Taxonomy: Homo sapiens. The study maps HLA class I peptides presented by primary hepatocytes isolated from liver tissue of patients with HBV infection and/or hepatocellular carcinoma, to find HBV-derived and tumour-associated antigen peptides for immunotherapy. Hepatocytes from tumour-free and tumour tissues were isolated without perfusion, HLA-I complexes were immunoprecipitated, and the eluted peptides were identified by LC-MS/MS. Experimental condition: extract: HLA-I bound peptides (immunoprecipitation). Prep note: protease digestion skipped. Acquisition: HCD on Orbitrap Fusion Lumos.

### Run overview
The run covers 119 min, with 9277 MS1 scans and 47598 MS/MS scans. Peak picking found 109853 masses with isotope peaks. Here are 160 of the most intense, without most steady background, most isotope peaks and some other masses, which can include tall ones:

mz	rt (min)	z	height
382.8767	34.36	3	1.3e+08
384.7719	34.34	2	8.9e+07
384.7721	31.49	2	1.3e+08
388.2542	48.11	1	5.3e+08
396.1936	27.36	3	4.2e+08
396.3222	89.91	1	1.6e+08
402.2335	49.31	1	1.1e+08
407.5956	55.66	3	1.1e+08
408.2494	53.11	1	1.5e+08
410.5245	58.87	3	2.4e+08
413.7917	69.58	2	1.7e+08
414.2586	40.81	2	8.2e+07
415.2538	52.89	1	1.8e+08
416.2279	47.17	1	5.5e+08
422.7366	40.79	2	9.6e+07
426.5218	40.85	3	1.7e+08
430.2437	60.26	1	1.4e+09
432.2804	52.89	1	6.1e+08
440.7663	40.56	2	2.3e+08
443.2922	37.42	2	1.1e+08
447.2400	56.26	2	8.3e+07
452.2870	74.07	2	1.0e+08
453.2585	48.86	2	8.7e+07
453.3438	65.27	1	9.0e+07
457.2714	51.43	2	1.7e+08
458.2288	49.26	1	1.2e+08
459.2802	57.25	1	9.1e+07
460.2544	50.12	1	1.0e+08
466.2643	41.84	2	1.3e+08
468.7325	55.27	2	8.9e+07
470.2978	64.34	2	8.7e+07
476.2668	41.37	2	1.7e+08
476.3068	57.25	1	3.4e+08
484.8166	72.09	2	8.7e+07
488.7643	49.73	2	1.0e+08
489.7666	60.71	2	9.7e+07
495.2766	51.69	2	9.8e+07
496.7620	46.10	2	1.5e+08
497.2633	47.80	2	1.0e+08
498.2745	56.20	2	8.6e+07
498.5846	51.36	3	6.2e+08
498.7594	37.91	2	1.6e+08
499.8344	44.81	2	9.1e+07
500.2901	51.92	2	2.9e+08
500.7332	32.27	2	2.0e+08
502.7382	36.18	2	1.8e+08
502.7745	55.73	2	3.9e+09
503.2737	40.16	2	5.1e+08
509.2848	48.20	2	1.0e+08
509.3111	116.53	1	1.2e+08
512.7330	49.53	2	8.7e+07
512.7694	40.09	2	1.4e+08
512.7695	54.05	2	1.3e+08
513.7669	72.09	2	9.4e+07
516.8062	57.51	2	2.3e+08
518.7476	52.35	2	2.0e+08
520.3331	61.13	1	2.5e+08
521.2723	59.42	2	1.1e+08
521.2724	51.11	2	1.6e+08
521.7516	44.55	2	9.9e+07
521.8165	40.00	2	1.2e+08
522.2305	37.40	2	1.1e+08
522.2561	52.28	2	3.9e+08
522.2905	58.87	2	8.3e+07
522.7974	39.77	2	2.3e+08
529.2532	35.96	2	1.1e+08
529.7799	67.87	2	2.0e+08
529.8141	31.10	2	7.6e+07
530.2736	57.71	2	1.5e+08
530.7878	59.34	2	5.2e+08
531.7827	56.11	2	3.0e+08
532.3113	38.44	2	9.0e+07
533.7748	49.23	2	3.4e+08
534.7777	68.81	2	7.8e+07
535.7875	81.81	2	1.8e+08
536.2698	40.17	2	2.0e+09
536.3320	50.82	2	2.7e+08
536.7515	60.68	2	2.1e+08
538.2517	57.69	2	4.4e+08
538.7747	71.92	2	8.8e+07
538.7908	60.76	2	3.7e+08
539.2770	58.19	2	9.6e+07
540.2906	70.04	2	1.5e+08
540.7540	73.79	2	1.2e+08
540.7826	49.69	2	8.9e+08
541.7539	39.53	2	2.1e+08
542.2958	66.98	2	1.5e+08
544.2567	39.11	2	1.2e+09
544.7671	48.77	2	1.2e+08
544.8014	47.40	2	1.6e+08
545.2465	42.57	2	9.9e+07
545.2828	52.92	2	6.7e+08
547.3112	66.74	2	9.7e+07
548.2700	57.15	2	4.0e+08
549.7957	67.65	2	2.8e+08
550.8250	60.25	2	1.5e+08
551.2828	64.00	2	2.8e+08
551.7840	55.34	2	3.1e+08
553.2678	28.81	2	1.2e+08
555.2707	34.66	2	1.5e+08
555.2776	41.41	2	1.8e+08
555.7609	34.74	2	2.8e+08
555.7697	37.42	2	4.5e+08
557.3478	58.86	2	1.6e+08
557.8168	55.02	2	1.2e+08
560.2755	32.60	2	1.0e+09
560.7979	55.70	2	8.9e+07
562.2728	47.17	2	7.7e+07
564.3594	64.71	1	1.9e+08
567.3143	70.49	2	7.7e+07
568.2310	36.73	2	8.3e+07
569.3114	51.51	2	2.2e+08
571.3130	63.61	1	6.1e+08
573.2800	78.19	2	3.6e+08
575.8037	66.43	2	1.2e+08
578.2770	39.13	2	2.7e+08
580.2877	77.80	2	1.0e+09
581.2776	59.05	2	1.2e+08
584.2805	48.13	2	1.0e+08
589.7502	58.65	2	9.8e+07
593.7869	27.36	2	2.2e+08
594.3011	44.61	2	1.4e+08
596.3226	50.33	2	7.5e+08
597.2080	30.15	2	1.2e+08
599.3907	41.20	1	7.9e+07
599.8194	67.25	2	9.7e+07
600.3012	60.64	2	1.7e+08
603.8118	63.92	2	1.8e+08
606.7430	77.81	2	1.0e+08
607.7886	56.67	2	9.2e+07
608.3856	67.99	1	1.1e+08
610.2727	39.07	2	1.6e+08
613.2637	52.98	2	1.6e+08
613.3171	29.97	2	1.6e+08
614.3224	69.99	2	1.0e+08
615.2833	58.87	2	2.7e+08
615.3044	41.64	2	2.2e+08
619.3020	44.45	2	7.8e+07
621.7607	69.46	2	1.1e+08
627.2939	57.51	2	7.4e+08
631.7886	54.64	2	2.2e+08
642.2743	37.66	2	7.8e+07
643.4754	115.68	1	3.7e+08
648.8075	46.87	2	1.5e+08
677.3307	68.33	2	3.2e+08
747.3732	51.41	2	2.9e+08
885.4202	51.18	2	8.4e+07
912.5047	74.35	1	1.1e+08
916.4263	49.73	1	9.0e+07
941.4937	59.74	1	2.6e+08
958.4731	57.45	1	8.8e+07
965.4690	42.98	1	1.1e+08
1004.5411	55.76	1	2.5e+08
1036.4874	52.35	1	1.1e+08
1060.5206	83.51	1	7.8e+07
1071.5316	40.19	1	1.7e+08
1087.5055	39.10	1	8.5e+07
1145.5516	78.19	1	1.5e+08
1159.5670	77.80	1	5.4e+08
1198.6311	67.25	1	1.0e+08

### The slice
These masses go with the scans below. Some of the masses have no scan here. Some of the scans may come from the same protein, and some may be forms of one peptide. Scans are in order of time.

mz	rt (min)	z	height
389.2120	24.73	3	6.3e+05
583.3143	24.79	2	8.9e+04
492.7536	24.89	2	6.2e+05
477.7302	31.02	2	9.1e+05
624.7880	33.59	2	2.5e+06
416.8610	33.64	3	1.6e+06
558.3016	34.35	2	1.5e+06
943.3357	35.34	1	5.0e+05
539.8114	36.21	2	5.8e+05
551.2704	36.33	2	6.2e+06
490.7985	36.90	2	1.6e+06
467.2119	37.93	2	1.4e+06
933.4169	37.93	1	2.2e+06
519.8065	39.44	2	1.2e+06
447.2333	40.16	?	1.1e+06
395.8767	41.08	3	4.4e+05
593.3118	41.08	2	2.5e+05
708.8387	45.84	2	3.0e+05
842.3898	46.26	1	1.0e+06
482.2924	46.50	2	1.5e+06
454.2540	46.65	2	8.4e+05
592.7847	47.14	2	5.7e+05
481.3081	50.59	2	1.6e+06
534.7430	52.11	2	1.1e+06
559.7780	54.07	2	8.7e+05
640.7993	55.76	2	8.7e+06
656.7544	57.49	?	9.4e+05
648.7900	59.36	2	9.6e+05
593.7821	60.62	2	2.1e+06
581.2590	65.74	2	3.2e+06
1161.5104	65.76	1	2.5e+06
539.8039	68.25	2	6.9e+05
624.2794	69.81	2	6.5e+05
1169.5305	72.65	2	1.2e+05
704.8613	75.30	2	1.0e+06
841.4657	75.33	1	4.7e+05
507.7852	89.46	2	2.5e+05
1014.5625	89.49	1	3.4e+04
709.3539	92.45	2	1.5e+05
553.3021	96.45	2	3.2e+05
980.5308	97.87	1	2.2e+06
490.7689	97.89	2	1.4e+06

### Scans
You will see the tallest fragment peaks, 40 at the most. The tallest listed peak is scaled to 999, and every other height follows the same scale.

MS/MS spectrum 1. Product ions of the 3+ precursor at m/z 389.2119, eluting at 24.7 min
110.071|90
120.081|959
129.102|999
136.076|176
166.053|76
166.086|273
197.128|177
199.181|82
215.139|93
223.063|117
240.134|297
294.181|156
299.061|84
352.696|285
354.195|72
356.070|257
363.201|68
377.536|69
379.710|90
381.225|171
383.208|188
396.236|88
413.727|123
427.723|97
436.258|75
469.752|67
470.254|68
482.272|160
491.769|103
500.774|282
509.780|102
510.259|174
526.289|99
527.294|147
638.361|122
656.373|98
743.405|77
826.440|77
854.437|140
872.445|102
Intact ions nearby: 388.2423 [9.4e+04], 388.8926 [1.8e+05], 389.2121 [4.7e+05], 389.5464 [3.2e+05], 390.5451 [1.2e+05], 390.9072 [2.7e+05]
Proposed peptide: ELREKSEKF
How sure: confident, 99%
From: Endoplasmin (HSP90B1, P14625)
Fragment matches:
ion	m/z
imm. F	120.081
b8++	500.774
y1	166.086
precursor-H2O+++	383.208
y4	510.259
b3-H2O	381.225
y2	294.181
b7-H2O	854.437
b8-H2O++	491.769
b7	872.445
b5	656.373
b7-H2O++	427.723
a2	215.139
b6	743.405
b6-H2O++	363.201

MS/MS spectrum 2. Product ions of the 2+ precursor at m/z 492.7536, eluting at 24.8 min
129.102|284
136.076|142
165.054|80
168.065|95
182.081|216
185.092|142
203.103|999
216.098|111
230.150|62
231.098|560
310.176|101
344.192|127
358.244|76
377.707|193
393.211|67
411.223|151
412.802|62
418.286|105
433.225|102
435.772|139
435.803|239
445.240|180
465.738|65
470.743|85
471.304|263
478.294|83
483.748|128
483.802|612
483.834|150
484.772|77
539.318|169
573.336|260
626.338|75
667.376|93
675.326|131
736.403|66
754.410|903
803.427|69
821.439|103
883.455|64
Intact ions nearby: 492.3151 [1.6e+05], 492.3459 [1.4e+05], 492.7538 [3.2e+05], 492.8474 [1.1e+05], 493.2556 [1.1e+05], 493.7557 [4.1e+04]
Proposed peptide: TESQKTKY
How sure: confident, 99%
From: ATP-dependent RNA helicase DDX24 (DDX24, Q9GZR7)
Fragment matches:
ion	m/z
a2	203.103
y6	754.410
b2	231.098
y1	182.081
y6++	377.707
internal SQKT	445.240
y4	539.318
y3	411.223
imm. Y	136.076
b6	675.326
precursor-H2O++	483.748
internal SQK	344.192
internal SQ	216.098
y7-H2O++	433.225
y2	310.176
y5	667.376
internal KTK	358.244
b7	803.427
y3-H2O	393.211
y6-H2O	736.403
y7	883.455
internal KT	230.150

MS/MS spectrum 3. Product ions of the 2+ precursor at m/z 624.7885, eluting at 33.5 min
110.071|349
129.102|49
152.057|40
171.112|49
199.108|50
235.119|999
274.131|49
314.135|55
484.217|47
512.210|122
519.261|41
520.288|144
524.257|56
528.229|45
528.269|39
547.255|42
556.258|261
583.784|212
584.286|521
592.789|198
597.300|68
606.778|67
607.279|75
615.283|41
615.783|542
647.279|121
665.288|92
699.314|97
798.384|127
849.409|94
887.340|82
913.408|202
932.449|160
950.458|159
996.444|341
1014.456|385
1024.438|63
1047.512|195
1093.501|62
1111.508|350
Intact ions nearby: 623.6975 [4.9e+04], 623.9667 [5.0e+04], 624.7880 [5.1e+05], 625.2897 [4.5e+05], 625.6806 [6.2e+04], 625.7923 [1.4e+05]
Proposed peptide: HPTDVDYRVM(ox)
How sure: confident, 99%
From: Pescadillo homolog (PES1, O00541)
Fragment matches:
ion	m/z
b2	235.119
precursor-H2O++	615.783
y4	584.286
y8	1014.456
y9	1111.508
imm. H	110.071
y8-H2O	996.444
y9++	556.258
y7	913.408
precursor-CH4SO++	592.789
y9-CH4SO	1047.512
y8-CH4SO	950.458
y4-CH4SO	520.288
y6	798.384
b6-H2O	647.279
y5	699.314
y7-CH4SO	849.409
b6	665.288
y9-H2O	1093.501
y9-CH4SO++	524.257
internal PTD	314.135
internal PT	199.108
internal PT-CO	171.112
b8-NH3++	484.217
internal PTDVD	528.229
y9-H2O++	547.255

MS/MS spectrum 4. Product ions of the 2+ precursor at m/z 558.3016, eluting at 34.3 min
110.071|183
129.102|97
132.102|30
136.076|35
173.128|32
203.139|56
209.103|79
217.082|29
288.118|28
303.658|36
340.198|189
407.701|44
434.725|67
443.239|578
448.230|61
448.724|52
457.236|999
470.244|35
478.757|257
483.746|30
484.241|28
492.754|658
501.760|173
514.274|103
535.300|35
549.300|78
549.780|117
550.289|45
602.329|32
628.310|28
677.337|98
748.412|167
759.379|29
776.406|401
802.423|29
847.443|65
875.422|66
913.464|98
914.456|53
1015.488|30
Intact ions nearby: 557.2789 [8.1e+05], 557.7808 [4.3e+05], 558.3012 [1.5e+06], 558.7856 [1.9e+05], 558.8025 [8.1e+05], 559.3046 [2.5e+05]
Proposed peptide: KRNDYVHAL
How sure: confident, 99%
From: Protein arginine N-methyltransferase 1 (PRMT1, Q99873)
Fragment matches:
ion	m/z
b7++	457.236
b8++	492.754
b6	776.406
y3	340.198
imm. H	110.071
a6	748.412
b4	514.274
b7	913.464
b5	677.337
internal HA	209.103
precursor-H2O++	549.300
b7-H2O++	448.230
y2	203.139
b7-NH3++	448.724
imm. Y	136.076
y5	602.329
b8-H2O++	483.746
y1	132.102
b6-NH3	759.379
b8-NH3++	484.241

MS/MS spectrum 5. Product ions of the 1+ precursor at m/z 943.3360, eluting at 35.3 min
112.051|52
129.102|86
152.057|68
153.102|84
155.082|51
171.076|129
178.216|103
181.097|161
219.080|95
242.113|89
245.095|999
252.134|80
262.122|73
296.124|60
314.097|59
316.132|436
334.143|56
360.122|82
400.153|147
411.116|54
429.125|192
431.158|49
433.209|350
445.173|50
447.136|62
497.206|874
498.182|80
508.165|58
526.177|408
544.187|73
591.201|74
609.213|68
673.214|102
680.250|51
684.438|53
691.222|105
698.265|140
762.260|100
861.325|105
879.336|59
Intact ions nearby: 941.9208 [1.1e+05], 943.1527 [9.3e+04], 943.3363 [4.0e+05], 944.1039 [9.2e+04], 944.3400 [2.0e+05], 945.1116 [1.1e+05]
Proposed peptide: ESDDPM(ox)AY
How sure: confident, 99%
From: Endoplasmin (HSP90B1, P14625)
Fragment matches:
ion	m/z
y4	497.206
internal PM(ox)A	316.132
b5-H2O	526.177
y4-CH4SO	433.209
b4-H2O	429.125
y3	400.153
b7-CH4SO	698.265
b6	691.222
b6-H2O	673.214
b7	762.260
internal DPM(ox)	360.122
b5	544.187
b4	447.136
precursor-CH4SO	879.336
internal DPM(ox)A	431.158

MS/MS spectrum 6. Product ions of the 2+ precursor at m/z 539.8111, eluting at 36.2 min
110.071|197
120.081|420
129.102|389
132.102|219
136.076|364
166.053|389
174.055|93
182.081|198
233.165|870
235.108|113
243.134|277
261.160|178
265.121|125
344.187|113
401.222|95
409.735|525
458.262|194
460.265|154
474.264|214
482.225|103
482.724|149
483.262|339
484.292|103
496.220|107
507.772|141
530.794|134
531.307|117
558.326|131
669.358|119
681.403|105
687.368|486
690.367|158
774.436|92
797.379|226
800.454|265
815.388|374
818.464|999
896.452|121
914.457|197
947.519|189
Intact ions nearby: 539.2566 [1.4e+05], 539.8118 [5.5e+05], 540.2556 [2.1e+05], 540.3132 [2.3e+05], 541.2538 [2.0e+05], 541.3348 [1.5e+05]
Proposed peptide: FIKKTEAEL
How sure: confident, 99%
From: Centrosome-associated protein 350 (CEP350, Q5VT06)
Fragment matches:
ion	m/z
a2	233.165
imm. F	120.081
y2-H2O	243.134
y1	132.102
b8++	474.264
b8	947.519
b2	261.160
y6	690.367

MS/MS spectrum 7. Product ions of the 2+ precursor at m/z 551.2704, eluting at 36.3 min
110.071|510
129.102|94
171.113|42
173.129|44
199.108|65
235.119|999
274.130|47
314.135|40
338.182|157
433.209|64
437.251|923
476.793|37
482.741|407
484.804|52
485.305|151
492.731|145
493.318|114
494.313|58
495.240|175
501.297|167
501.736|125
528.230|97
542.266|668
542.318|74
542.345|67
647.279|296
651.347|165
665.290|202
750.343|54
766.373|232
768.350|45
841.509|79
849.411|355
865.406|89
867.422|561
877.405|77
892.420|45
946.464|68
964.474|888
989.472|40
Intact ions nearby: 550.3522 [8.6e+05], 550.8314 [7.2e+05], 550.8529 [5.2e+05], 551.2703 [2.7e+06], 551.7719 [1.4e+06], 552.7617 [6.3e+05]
Against scan 3, the neutral mass is about 147.04 Da lighter. The peaks in common include that scan's b2 and b6. Moved by the same mass: scan 3's y4 to 437.251 (y3 here), y6 to 651.347 (y5 here), y7 to 766.373 (y6 here), y8 to 867.422 (y7 here), y9 to 964.474 (y8 here).
Proposed peptide: HPTDVDYRV
How sure: confident, 99%
From: Pescadillo homolog (PES1, O00541)
Fragment matches:
ion	m/z
b2	235.119
y3	437.251
y8	964.474
precursor-H2O++	542.266
y7	867.422
imm. H	110.071
y8++	482.741
y7-H2O	849.411
b6-H2O	647.279
y6	766.373
b6	665.290
y5	651.347
b8++	492.731
internal PTDVD	528.230
y8-H2O	946.464
internal PT	199.108
internal PT-CO	171.113
internal PTD	314.135

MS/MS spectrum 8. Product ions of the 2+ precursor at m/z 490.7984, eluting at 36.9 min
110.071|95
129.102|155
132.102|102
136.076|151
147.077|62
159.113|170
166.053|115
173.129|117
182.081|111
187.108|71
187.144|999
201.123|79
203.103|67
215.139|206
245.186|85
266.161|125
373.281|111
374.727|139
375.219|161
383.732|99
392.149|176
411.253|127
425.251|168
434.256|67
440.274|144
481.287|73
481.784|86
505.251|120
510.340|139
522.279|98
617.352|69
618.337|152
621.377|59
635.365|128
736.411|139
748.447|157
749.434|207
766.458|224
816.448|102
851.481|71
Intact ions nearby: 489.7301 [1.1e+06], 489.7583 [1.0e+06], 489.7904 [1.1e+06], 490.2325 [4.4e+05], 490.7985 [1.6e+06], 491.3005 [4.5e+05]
Proposed peptide: TLQQHKLL
How sure: confident, 99%
From: Endoplasmin (HSP90B1, P14625) (or a close relative)
Fragment matches:
ion	m/z
a2	187.144
y6	766.458
y6-NH3	749.434
b2	215.139
b7++	425.251
y6-NH3++	375.219
y7++	440.274
b6	736.411
y4	510.340
internal HK	266.161
y3	373.281
y1	132.102
y6++	383.732
internal QQHK	522.279
imm. H	110.071
y2	245.186
y5-NH3	621.377

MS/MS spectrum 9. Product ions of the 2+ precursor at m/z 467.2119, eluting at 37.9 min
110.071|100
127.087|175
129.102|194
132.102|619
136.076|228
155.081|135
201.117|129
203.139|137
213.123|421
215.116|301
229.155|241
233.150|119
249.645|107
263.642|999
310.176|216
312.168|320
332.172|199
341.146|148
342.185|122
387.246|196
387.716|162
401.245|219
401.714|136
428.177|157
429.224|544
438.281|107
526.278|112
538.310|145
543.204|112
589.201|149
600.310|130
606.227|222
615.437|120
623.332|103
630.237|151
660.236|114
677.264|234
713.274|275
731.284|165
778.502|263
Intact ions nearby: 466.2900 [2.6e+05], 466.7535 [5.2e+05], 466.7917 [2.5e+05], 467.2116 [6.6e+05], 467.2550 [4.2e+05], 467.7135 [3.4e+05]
Proposed peptide: SPDQSDTAL
How sure: confident, 98%
From: Glucose 1,6-bisphosphate synthase (PGM2L1, Q6PCE3)
Fragment matches:
ion	m/z
y1	132.102
b7-H2O	713.274
b7	731.284
b4	428.177
b6	630.237
y2	203.139

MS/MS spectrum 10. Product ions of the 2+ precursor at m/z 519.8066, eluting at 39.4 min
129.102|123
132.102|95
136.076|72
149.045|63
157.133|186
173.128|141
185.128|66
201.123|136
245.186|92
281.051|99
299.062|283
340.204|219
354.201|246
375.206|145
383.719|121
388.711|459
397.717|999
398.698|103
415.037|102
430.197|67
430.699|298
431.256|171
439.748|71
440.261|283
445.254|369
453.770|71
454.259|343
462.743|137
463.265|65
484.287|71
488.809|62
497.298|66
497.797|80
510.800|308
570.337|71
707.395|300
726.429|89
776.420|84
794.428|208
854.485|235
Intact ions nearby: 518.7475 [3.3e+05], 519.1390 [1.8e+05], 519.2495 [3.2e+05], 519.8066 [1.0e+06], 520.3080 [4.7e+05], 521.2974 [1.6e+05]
Proposed peptide: ALQRTHSLL
How sure: confident, 99%
From: Ribonuclease 4 (RNASE4, P34096)
Fragment matches:
ion	m/z
b7++	397.717
b7-H2O++	388.711
b8-H2O++	445.254
b8++	454.259
precursor-H2O++	510.800
b6	707.395
b6++	354.201
y7	854.485
b7	794.428
a2	157.133
internal SL-CO	173.128
internal SL	201.123
y1	132.102
y2	245.186
y6	726.429
b7-H2O	776.420
b5	570.337
y8++	484.287
b2	185.128

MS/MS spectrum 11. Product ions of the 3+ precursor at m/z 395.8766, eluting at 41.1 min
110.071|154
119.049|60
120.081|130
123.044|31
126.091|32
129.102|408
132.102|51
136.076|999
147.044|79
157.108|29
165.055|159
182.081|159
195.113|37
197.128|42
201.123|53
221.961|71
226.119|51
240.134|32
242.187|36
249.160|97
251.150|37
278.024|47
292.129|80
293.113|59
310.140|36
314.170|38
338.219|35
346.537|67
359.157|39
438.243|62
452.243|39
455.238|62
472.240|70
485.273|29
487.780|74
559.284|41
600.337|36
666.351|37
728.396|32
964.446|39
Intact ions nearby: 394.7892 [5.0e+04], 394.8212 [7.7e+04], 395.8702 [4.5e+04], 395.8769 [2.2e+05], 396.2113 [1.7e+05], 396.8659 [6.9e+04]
Proposed peptide: YLDKDLKQY
How sure: confident, 98%
From: Cyclin-dependent kinase 17 (CDK17, Q00537) (or a close relative)
Fragment matches:
ion	m/z
imm. Y	136.076
y1	182.081
a2	249.160
y2-H2O	292.129
internal LDKD	472.240
y7++	455.238
y2-NH3	293.113
internal DKD	359.157
y5	666.351
internal LK	242.187
y2	310.140
internal DLKQ	485.273

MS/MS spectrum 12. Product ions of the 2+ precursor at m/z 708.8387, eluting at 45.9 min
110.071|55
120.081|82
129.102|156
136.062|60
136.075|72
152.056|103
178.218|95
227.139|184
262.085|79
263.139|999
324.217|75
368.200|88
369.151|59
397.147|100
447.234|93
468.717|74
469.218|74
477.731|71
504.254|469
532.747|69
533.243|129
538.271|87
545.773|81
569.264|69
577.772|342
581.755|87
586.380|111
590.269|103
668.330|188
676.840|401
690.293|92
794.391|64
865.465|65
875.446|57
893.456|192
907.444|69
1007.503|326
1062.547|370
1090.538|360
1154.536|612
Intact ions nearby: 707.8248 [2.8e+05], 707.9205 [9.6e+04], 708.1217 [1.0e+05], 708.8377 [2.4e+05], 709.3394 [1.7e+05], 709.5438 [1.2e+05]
Proposed peptide: DSGHIRGAVNM(ox)PF
How sure: confident, 99%
From: Thiosulfate sulfurtransferase (TST, Q16762)
Fragment matches:
ion	m/z
y2	263.139
b11	1154.536
b10++	504.254
precursor-CH4SO++	676.840
b11-CH4SO	1090.538
b11++	577.772
b10	1007.503
b9	893.456
b4	397.147
b9++	447.234
imm. F	120.081
internal NM(ox)	262.085
b11-NH3++	569.264
y8	907.444
a9	865.465
b8	794.391
a4	369.151
b9-H2O	875.446
imm. H	110.071

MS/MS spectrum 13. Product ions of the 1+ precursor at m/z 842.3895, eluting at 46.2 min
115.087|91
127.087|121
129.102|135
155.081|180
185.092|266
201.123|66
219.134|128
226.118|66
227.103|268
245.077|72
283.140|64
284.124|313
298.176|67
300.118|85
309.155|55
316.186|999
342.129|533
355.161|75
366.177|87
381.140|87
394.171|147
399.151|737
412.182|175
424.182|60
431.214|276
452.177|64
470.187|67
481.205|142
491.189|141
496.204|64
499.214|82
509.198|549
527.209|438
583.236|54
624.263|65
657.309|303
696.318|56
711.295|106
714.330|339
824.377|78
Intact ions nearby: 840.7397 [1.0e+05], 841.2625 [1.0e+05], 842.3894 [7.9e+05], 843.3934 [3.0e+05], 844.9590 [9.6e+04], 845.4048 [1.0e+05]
Proposed peptide: GAGPEDPSL
How sure: fairly confident, 95%
Next best: AGPGEDPLS [doubtful, 5%]
More than one peptide fits the precursor and some of the fragments.
From: TAF6-like RNA polymerase II p300/CBP-associated factor-associated factor 65 kDa subunit 6L (TAF6L, Q9Y6J9)
Fragment matches under the best match:
ion	m/z
y3	316.186
internal GPED	399.151
b6-H2O	509.198
internal PED	342.129
b6	527.209
y7	714.330
internal GPE	284.124
y6	657.309
y4	431.214
internal PE	227.103
internal PS	185.092
internal GP	155.081
b5	412.182
b5-H2O	394.171
y2	219.134
internal GP-CO	127.087
b8	711.295
internal DPS	300.118
a6	499.214
precursor-H2O	824.377
internal AGPE	355.161
internal ED	245.077
y3-H2O	298.176
internal AGP	226.118
y2-H2O	201.123
b7	624.263
b4	283.140
y7-H2O	696.318

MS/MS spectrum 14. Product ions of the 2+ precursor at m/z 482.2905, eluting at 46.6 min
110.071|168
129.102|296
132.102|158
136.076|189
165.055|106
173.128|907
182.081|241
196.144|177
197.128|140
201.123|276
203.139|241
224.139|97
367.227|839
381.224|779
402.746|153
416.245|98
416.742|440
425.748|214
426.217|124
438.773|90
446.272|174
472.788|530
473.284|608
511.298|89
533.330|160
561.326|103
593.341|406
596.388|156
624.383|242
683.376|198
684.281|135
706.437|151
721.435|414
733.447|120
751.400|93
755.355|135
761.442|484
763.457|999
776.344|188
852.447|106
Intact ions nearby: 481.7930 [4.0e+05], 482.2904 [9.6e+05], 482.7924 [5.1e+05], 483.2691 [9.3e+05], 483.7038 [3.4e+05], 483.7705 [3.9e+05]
Proposed peptide: SLGPRIHAL
How sure: confident, 99%
From: Cyclin-dependent kinase 17 (CDK17, Q00537)
Fragment matches:
ion	m/z
y7	763.457
a2	173.128
b7++	381.224
precursor-H2O++	473.284
b7	761.442
b8++	416.742
b2	201.123
b6	624.383
y2	203.139
imm. H	110.071
y1	132.102
a6	596.388
y6	706.437
a7	733.447
y8++	438.773
b5	511.298

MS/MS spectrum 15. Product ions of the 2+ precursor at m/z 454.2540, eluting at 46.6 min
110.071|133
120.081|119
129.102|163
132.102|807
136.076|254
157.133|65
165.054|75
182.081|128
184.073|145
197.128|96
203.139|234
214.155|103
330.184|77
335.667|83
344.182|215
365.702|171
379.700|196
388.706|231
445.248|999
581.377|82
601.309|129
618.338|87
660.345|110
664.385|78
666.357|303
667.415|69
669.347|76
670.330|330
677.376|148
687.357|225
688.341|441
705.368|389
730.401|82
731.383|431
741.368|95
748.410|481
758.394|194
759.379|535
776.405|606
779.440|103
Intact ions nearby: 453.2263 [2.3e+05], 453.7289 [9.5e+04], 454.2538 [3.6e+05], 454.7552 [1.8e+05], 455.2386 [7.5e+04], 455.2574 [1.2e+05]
Proposed peptide: QLRYGSAL
How sure: fairly confident, 90%
From: E3 ubiquitin-protein ligase UBR5 (UBR5, O95071)
Fragment matches:
ion	m/z
precursor-H2O++	445.248
y1	132.102
b7	776.405
b7-NH3	759.379
a7	748.410
b6-NH3	688.341
b6	705.368
y6	666.357
imm. Y	136.076
y2	203.139
b7++	388.706
b6-H2O	687.357
b6-H2O++	344.182
b7-H2O++	379.700
b7-H2O	758.394
a6	677.376
b5-NH3	601.309
a2	214.155
y7	779.440
b5	618.338

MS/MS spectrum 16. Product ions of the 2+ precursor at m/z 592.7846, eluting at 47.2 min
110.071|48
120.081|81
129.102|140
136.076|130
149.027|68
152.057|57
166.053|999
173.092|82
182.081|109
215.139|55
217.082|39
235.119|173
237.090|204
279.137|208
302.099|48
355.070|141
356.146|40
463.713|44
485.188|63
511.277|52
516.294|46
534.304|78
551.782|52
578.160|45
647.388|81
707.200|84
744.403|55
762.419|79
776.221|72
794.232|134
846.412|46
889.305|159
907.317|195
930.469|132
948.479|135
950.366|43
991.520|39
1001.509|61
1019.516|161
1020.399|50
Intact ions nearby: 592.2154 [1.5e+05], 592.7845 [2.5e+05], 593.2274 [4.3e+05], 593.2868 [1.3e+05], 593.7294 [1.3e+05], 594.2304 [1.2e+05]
Proposed peptide: HPSVIIDADAM(ox)
How sure: confident, 99%
From: E3 ubiquitin-protein ligase UBR5 (UBR5, O95071)
Fragment matches:
ion	m/z
y1	166.053
y2	237.090
b2	235.119
b10	1019.516
b9	948.479
b9-H2O	930.469
y2-CH4SO	173.092
b6	647.388
b7	762.419
b5	534.304
b10-H2O	1001.509
b7-H2O	744.403
imm. H	110.071
internal DAD	302.099
b5-H2O	516.294
a10	991.520

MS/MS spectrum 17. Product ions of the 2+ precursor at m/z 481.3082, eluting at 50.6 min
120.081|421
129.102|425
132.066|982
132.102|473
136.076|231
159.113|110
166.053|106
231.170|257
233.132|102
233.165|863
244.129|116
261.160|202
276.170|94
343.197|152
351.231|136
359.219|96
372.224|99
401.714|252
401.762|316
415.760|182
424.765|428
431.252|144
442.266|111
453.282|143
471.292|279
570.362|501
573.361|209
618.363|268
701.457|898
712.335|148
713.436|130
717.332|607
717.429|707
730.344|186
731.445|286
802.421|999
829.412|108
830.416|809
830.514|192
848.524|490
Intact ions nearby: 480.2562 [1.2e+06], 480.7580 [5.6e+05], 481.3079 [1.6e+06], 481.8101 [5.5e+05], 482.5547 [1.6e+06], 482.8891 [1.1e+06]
Proposed peptide: LFKDKVVL
How sure: tentative, 60%
Next best: IFKDKVVL [doubtful, 35%]
Mass alone cannot separate the I and L versions.
From: Protein arginine N-methyltransferase 1 (PRMT1, Q99873) (or a close relative)
Fragment matches under the best match:
ion	m/z
y6	701.457
a2	233.165
y7	848.524
y1	132.102
y7++	424.765
imm. F	120.081
b6	731.445
internal KDKV	471.292
y2	231.170
y5	573.361
b2	261.160
b7	830.514
b7++	415.760
internal DKV	343.197
y6++	351.231
b6-H2O	713.436
b4-NH3++	244.129
internal DKVV	442.266
b3-NH3	372.224
internal FK	276.170

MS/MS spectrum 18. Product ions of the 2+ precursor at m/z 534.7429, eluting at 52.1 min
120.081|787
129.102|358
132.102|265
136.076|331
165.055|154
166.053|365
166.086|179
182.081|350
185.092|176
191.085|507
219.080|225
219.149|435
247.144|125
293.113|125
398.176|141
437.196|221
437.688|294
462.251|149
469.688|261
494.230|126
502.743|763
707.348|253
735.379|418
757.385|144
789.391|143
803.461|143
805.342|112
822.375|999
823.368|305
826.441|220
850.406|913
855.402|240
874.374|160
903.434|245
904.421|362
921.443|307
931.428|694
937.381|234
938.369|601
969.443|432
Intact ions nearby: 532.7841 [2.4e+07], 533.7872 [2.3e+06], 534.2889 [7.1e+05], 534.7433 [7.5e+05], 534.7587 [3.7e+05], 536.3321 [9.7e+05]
Proposed peptide: M(ox)ADGREFNL
How sure: confident, 99%
From: Prostacyclin synthase (PTGIS, Q16647)
Fragment matches:
ion	m/z
y7	850.406
imm. F	120.081
precursor-CH4SO++	502.743
a2	191.085
y6	735.379
y8-NH3	904.421
y8	921.443
y1	132.102
y8-H2O	903.434
b8	937.381
b2	219.080

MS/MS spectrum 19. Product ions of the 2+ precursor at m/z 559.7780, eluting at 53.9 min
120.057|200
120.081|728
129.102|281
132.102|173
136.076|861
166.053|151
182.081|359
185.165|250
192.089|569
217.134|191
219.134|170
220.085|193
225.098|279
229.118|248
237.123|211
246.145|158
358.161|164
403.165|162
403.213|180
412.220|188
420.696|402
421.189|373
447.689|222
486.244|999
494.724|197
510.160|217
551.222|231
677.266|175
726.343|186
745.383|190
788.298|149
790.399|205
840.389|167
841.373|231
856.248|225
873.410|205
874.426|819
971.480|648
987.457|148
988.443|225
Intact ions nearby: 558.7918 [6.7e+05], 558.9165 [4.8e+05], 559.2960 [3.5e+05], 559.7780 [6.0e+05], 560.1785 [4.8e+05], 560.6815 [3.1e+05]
Proposed peptide: FPEDREVNL
How sure: confident, 99%
From: TAF6-like RNA polymerase II p300/CBP-associated factor-associated factor 65 kDa subunit 6L (TAF6L, Q9Y6J9)
Fragment matches:
ion	m/z
y8++	486.244
y7	874.426
imm. F	120.081
y8	971.480
y2-NH3	229.118
b7	873.410
a2	217.134
y6	745.383
internal PEDREV	726.343
y1	132.102
y2	246.145
b8	987.457

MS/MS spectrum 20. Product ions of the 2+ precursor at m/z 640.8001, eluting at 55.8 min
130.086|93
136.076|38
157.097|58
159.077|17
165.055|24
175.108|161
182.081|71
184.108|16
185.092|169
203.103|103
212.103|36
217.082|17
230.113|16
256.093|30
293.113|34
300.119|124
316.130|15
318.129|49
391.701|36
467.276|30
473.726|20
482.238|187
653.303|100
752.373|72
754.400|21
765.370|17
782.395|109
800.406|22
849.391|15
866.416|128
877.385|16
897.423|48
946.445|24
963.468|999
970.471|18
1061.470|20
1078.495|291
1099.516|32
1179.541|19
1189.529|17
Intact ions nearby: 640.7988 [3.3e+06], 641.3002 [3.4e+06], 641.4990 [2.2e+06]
Proposed peptide: TTDPNVRWEY
How sure: confident, 99%
From: Putative apolipoprotein(a)-like protein 2 (LPAL2, Q16609)
Fragment matches:
ion	m/z
y7	963.468
y8	1078.495
y7++	482.238
b2-H2O	185.092
a2	175.108
y6	866.416
b3-H2O	300.119
internal PNVRWE	782.395
b2	203.103
y4	653.303
y5	752.373
y1	182.081
b3	318.129
imm. Y	136.076
internal PN	212.103
y2-H2O	293.113
b9	1099.516
internal PNVR	467.276
y7-NH3	946.445
y8-NH3	1061.470
y7-NH3++	473.726
y9	1179.541
b8	970.471
internal TD	217.082
internal PN-CO	184.108
y6-NH3	849.391
internal WE	316.130

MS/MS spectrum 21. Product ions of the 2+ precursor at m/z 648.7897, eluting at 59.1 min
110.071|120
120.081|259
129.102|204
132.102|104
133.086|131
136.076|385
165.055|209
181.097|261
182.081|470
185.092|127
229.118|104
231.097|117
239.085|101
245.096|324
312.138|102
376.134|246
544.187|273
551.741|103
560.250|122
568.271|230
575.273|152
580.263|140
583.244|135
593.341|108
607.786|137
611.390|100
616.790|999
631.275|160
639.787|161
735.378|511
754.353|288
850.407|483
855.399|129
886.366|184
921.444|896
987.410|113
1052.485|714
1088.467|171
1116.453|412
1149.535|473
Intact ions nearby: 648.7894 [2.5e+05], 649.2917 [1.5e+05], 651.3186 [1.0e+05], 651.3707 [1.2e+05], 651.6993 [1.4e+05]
Compared with scan 18, this peptide measures about 228.09 Da heavier. Recurring here: scan 18's y1, y6, y7 and y8.
Proposed peptide: M(ox)PMADGREFNL
How sure: confident, 99%
From: Prostacyclin synthase (PTGIS, Q16647)
Fragment matches:
ion	m/z
precursor-CH4SO++	616.790
y8	921.444
y9	1052.485
y6	735.378
y7	850.407
y10	1149.535
b2	245.096
b5-H2O	544.187
b2-CH4SO	181.097
imm. F	120.081
b3	376.134
b8-H2O	886.366
precursor-H2O++	639.787
y10++	575.273
b10++	583.244
y2-NH3	229.118
y1	132.102
b3-CH4SO	312.138

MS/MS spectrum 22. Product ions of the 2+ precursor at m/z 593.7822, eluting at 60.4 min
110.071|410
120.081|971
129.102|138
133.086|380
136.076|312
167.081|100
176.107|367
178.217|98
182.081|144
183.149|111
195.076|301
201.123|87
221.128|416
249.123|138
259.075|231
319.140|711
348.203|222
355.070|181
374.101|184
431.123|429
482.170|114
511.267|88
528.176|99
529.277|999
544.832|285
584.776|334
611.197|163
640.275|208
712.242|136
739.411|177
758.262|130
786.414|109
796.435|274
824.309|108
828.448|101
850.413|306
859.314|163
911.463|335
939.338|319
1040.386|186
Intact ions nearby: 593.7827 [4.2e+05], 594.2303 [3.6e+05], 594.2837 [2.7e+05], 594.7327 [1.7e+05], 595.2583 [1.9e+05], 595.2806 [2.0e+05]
Proposed peptide: QM(ox)DGPLPLHY
How sure: confident, 99%
From: Sestrin-1 (SESN1, Q9Y6P5)
Fragment matches:
ion	m/z
y4	529.277
y2	319.140
b4-NH3	431.123
imm. H	110.071
y8	911.463
precursor-H2O++	584.776
imm. Y	136.076
b8-H2O	850.413
y7	796.435
b2-NH3	259.075
internal PLH	348.203
b6-H2O	640.275
b3-NH3	374.101
y6	739.411
y1	182.081
b5-NH3	528.176
y4-H2O	511.267

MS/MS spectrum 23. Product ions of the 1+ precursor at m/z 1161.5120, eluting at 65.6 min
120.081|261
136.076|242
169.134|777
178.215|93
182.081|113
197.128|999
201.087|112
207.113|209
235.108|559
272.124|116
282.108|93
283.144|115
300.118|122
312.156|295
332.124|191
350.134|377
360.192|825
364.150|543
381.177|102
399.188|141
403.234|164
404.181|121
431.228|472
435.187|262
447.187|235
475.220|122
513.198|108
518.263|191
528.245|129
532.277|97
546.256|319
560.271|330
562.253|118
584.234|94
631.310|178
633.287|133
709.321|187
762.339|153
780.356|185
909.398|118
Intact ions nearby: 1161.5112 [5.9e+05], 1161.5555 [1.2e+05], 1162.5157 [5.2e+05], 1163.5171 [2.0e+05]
Proposed peptide: FSDPVYAEAY
How sure: confident, 99%
From: Coatomer subunit beta (COPB1, P53618)
Fragment matches:
ion	m/z
internal PVY	360.192
b2	235.108
y3-H2O	364.150
internal PVYA	431.228
b3	350.134
internal PVYAE	560.271
b5	546.256
internal DPV	312.156
y4-H2O	435.187
imm. F	120.081
imm. Y	136.076
b4	447.187
a2	207.113
a5	518.263
b6	709.321
b7	780.356
internal PVYAEA	631.310
b7-H2O	762.339
internal SDPV	399.188
b5-H2O	528.245
internal SDP	300.118
internal DPVY	475.220
b8	909.398
internal AEA	272.124
y1	182.081
internal SDP-H2O	282.108

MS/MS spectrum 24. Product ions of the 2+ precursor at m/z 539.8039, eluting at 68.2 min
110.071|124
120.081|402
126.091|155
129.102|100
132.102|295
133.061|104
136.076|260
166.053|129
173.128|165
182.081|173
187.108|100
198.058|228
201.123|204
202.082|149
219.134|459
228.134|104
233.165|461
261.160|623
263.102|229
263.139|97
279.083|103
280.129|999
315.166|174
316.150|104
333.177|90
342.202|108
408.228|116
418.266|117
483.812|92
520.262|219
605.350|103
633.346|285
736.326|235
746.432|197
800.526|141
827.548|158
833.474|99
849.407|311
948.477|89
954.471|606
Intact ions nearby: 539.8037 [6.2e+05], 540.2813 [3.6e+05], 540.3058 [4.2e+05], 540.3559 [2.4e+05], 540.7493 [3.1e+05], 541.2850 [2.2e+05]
Proposed peptide: MM(ox)KLIINSL
How sure: tentative, 50%
Next best: M(ox)MKLIINSL [tentative, 45%]
Positional isomers that this scan does not fully resolve.
From: Endoplasmin (HSP90B1, P14625)
Fragment matches under the best match:
ion	m/z
y2	219.134
y1	132.102
b5	633.346
b4	520.262
y2-H2O	201.123
b6	746.432
y3-H2O	315.166
y7	800.526
y3-NH3	316.150
a5	605.350
b2	279.083
y3	333.177

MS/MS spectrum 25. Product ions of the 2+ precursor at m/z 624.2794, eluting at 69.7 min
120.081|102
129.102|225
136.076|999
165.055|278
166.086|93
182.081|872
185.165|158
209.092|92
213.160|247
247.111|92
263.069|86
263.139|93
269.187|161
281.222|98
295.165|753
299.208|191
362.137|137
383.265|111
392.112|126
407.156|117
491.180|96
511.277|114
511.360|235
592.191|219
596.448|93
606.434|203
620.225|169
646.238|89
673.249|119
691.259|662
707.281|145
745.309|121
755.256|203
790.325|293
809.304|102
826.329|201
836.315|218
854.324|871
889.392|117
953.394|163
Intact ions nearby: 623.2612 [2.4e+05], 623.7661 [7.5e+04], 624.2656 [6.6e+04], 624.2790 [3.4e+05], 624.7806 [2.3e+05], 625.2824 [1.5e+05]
Proposed peptide: VM(ox)DEEAYVLY
How sure: confident, 99%
From: Glutamate-rich WD repeat-containing protein 1 (GRWD1, Q9BQ67)
Fragment matches:
ion	m/z
imm. Y	136.076
y1	182.081
b7	854.324
y2	295.165
b6	691.259
b7-CH4SO	790.325
internal VL	213.160
b7-H2O	836.315
a7	826.329
b5	620.225
b8	953.394
internal VL-CO	185.165
b3	362.137
internal M(ox)DE	392.112
b6-H2O	673.249
b8-CH4SO	889.392
b4	491.180
internal YV	263.139
b2	247.111
internal M(ox)D	263.069

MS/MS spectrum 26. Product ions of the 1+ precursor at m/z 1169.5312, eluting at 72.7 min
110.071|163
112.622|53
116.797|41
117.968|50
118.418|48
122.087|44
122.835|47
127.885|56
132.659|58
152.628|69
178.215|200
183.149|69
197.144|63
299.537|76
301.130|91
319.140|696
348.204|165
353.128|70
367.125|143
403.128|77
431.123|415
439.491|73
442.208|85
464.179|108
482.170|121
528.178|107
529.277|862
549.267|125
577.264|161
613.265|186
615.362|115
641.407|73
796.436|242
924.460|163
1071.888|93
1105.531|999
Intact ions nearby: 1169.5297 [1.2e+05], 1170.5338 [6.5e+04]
Relative to scan 22, this peptide measures about 17.03 Da lighter. The peaks in common include scan 22's y2, y4 and y7.
Proposed peptide: (pyro)-QM(ox)DGPLPLHY
How sure: confident, 99%
From: Sestrin-1 (SESN1, Q9Y6P5)
Fragment matches:
ion	m/z
precursor-CH4SO	1105.531
y4	529.277
y2	319.140
b4	431.123
y7	796.436
internal PLH	348.204
b9-CH4SO	924.460
imm. H	110.071
b6-CH4SO	577.264
b4-CH4SO	367.125
b5-CH4SO	464.179
b5	528.178
y2-H2O	301.130
a4	403.128

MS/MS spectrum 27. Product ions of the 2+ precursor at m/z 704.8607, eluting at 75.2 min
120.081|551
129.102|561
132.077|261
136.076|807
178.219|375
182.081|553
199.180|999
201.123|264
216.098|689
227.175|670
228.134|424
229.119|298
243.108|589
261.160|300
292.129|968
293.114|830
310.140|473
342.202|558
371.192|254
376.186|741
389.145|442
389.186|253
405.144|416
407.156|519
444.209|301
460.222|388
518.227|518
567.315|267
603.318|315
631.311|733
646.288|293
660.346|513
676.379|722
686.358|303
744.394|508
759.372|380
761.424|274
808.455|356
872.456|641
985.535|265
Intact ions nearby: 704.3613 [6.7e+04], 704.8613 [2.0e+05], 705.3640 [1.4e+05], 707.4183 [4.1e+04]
Proposed peptide: LLDAAM(ox)LQINQY
How sure: confident, 99%
From: E3 ubiquitin-protein ligase synoviolin (SYVN1, Q86TM6)
Fragment matches:
ion	m/z
a2	199.180
y2-H2O	292.129
y2-NH3	293.114
imm. Y	136.076
b6	631.311
b2	227.175
b8	872.456
b3	342.202
y1	182.081
y3-NH3	407.156
b7	744.394
y2	310.140
internal DAAM(ox)	405.144
internal AM(ox)LQ	460.222
b8-CH4SO	808.455
a6	603.318
b6-CH4SO	567.315
b9	985.535
internal LDAA	371.192
internal M(ox)LQ	389.186

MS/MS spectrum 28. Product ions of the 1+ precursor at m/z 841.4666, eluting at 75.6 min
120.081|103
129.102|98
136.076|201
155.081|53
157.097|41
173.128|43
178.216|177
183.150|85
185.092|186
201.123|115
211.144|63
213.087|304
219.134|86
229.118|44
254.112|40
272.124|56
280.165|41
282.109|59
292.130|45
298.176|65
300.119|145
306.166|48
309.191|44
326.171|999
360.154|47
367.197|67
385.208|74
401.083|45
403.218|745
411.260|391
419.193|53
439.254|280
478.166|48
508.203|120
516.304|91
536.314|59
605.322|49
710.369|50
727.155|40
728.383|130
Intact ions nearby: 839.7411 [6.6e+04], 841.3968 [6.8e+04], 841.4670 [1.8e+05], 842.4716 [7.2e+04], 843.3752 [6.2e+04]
Proposed peptide: LPDLPSSL
How sure: confident, 99%
From: Nonsense-mediated mRNA decay factor SMG5 (SMG5, Q9UPR3)
Fragment matches:
ion	m/z
b3	326.171
y4	403.218
a4	411.260
internal PD	213.087
b4	439.254
internal PS	185.092
y7	728.383
y2-H2O	201.123
y5	516.304
y2	219.134
a2	183.150
y4-H2O	385.208
a3	298.176
b2	211.144
internal PSS	272.124
b7	710.369
y3	306.166
internal DL	229.118
internal PS-CO	157.097
internal PSS-H2O	254.112

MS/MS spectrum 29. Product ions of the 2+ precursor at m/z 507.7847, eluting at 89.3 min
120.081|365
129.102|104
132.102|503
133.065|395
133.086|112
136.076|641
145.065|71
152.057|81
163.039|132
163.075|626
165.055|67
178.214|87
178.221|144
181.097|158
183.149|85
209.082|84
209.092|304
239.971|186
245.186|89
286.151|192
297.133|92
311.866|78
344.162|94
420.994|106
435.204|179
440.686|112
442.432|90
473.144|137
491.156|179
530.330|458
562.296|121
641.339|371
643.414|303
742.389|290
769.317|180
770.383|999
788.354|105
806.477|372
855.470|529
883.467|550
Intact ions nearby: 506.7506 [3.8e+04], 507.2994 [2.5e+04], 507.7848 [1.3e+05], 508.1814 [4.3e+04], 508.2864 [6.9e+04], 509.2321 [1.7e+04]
Proposed peptide: (pyro)-QPYLRELL
How sure: confident, 99%
From: E3 ubiquitin-protein ligase UBR5 (UBR5, O95071)
Fragment matches:
ion	m/z
b6	770.383
imm. Y	136.076
b7	883.467
a7	855.470
y1	132.102
y4	530.330
y6	806.477
b5	641.339
b2	209.092
y5	643.414
a6	742.389
internal RE	286.151
a2	181.097
internal YLRE	562.296
a3	344.162
y2	245.186

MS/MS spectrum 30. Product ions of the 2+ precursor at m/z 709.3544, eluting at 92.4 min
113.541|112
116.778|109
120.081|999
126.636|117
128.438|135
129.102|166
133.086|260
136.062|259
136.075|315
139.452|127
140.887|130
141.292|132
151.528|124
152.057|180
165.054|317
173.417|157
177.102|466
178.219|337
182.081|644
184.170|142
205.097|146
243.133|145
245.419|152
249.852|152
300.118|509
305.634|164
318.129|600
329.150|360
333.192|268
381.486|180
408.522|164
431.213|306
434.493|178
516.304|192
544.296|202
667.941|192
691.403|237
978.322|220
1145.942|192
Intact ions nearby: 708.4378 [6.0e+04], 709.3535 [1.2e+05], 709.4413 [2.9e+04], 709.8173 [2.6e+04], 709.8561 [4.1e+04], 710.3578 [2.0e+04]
Proposed peptide: TSELIGQFGVGFY
How sure: fairly confident, 90%
From: Endoplasmin (HSP90B1, P14625)
Fragment matches:
ion	m/z
imm. F	120.081
y1	182.081
b3	318.129
b3-H2O	300.118
internal FG-CO	177.102
y2	329.150
imm. Y	136.075
b4	431.213
b5	544.296
a5	516.304
internal FG	205.097
internal EL	243.133

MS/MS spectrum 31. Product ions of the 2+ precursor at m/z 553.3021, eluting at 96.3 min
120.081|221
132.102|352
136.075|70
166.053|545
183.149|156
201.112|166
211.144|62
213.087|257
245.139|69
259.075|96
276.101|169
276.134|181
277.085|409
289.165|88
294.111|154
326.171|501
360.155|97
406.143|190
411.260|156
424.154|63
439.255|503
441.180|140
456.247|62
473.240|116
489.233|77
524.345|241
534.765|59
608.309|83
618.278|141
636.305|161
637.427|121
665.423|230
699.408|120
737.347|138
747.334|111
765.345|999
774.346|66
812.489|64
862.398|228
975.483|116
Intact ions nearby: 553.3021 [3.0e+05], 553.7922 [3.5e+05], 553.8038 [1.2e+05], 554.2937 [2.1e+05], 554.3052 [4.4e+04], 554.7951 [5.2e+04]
Proposed peptide: LPDLLIFQM(ox)
How sure: confident, 99%
From: Nonsense-mediated mRNA decay factor SMG5 (SMG5, Q9UPR3)
Fragment matches:
ion	m/z
y1	166.053
b4	439.255
b3	326.171
y2-NH3	277.085
internal PD	213.087
b6	665.423
imm. F	120.081
internal FQ	276.134
y2-H2O	276.101
a4	411.260
a2	183.149
y2	294.111
y3	441.180
a6	637.427
internal PDLLIF	699.408
y8-NH3	975.483
b7	812.489
y3-NH3	424.154
b2	211.144

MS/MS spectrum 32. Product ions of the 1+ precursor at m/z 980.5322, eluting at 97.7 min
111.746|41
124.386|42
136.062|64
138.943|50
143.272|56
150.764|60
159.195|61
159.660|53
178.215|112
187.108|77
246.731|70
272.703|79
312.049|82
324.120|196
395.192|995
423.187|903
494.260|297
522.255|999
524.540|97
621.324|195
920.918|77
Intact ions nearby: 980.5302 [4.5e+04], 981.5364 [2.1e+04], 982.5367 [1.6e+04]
Proposed peptide: (pyro)-QPDVVVVEL
How sure: confident, 98%
From: TraB domain-containing protein (TRABD, Q9H4I3)
Fragment matches:
ion	m/z
b5	522.255
a4	395.192
b4	423.187
a5	494.260
b3	324.120
b6	621.324

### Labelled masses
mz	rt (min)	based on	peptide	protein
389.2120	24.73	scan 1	ELREKSEKF	HSP90B1
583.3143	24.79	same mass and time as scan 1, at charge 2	ELREKSEKF	HSP90B1
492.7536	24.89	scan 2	TESQKTKY	DDX24
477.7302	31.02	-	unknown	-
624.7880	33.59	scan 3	HPTDVDYRVM(ox)	PES1
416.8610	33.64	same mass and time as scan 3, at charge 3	HPTDVDYRVM(ox)	PES1
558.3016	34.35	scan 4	KRNDYVHAL	PRMT1
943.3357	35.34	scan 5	ESDDPM(ox)AY	HSP90B1
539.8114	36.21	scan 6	FIKKTEAEL	CEP350
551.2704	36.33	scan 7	HPTDVDYRV	PES1
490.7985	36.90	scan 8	TLQQHKLL	HSP90B1 (or a close relative)
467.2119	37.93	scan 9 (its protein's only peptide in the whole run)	SPDQSDTAL	PGM2L1 (rests on one peptide)
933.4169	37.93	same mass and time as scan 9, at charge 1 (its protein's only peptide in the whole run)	SPDQSDTAL	PGM2L1 (rests on one peptide)
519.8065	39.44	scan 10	ALQRTHSLL	RNASE4
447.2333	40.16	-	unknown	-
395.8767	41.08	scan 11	YLDKDLKQY	CDK17 (or a close relative)
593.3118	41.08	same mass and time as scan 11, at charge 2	YLDKDLKQY	CDK17 (or a close relative)
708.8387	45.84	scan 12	DSGHIRGAVNM(ox)PF	TST
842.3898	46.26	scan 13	GAGPEDPSL	TAF6L
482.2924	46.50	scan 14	SLGPRIHAL	CDK17
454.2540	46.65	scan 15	QLRYGSAL	UBR5
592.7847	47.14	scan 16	HPSVIIDADAM(ox)	UBR5
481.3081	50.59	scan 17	LFKDKVVL (I or L uncertain)	PRMT1 (or a close relative)
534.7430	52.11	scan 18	M(ox)ADGREFNL	PTGIS
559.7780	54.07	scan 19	FPEDREVNL	TAF6L
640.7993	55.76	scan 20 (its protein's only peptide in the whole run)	TTDPNVRWEY	LPAL2 (rests on one peptide)
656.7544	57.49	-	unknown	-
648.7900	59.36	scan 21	M(ox)PMADGREFNL	PTGIS
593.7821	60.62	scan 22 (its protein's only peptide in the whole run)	QM(ox)DGPLPLHY	SESN1 (rests on one peptide)
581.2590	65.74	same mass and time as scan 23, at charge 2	FSDPVYAEAY	COPB1
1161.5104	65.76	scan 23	FSDPVYAEAY	COPB1
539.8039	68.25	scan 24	MM(ox)KLIINSL (site uncertain)	HSP90B1
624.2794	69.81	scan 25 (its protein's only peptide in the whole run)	VM(ox)DEEAYVLY	GRWD1 (rests on one peptide)
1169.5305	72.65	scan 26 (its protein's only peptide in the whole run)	(pyro)-QM(ox)DGPLPLHY	SESN1 (rests on one peptide)
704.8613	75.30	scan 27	LLDAAM(ox)LQINQY	SYVN1
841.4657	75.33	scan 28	LPDLPSSL	SMG5
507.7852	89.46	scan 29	(pyro)-QPYLRELL	UBR5
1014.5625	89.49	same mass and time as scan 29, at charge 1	(pyro)-QPYLRELL	UBR5
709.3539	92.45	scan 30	TSELIGQFGVGFY	HSP90B1
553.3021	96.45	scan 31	LPDLLIFQM(ox)	SMG5
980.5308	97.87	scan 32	(pyro)-QPDVVVVEL	TRABD
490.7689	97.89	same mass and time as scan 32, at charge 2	(pyro)-QPDVVVVEL	TRABD

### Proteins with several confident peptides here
- Scans 1, 5, 8, 24 and 30: 5 peptides of Endoplasmin (HSP90B1, P14625). These scans cover residues 68-76, 85-93, 188-200, 365-372 and 450-457 of its 803 residues. 1 of the peptides could also come from a close relative.
- Scans 3 and 7: 2 peptides of Pescadillo homolog (PES1, O00541). These scans cover residues 211-220 of its 588 residues.
- Scans 4 and 17: 2 peptides of Protein arginine N-methyltransferase 1 (PRMT1, Q99873). These scans cover residues 86-93 and 276-284 of its 371 residues. 1 of the peptides could also come from a close relative.
- Scans 11 and 14: 2 peptides of Cyclin-dependent kinase 17 (CDK17, Q00537). These scans cover residues 269-277 and 475-483 of its 523 residues. 1 of the peptides could also come from a close relative.
- Scans 13 and 19: 2 peptides of TAF6-like RNA polymerase II p300/CBP-associated factor-associated factor 65 kDa subunit 6L (TAF6L, Q9Y6J9). These scans cover residues 101-109 and 425-433 of its 622 residues.
- Scans 15, 16 and 29: 3 peptides of E3 ubiquitin-protein ligase UBR5 (UBR5, O95071). These scans cover residues 260-270, 1099-1106 and 1852-1859 of its 2799 residues.
- Scans 18 and 21: 2 peptides of Prostacyclin synthase (PTGIS, Q16647). These scans cover residues 367-377 of its 500 residues.
- Scans 28 and 31: 2 peptides of Nonsense-mediated mRNA decay factor SMG5 (SMG5, Q9UPR3). These scans cover residues 350-358 and 719-726 of its 1016 residues.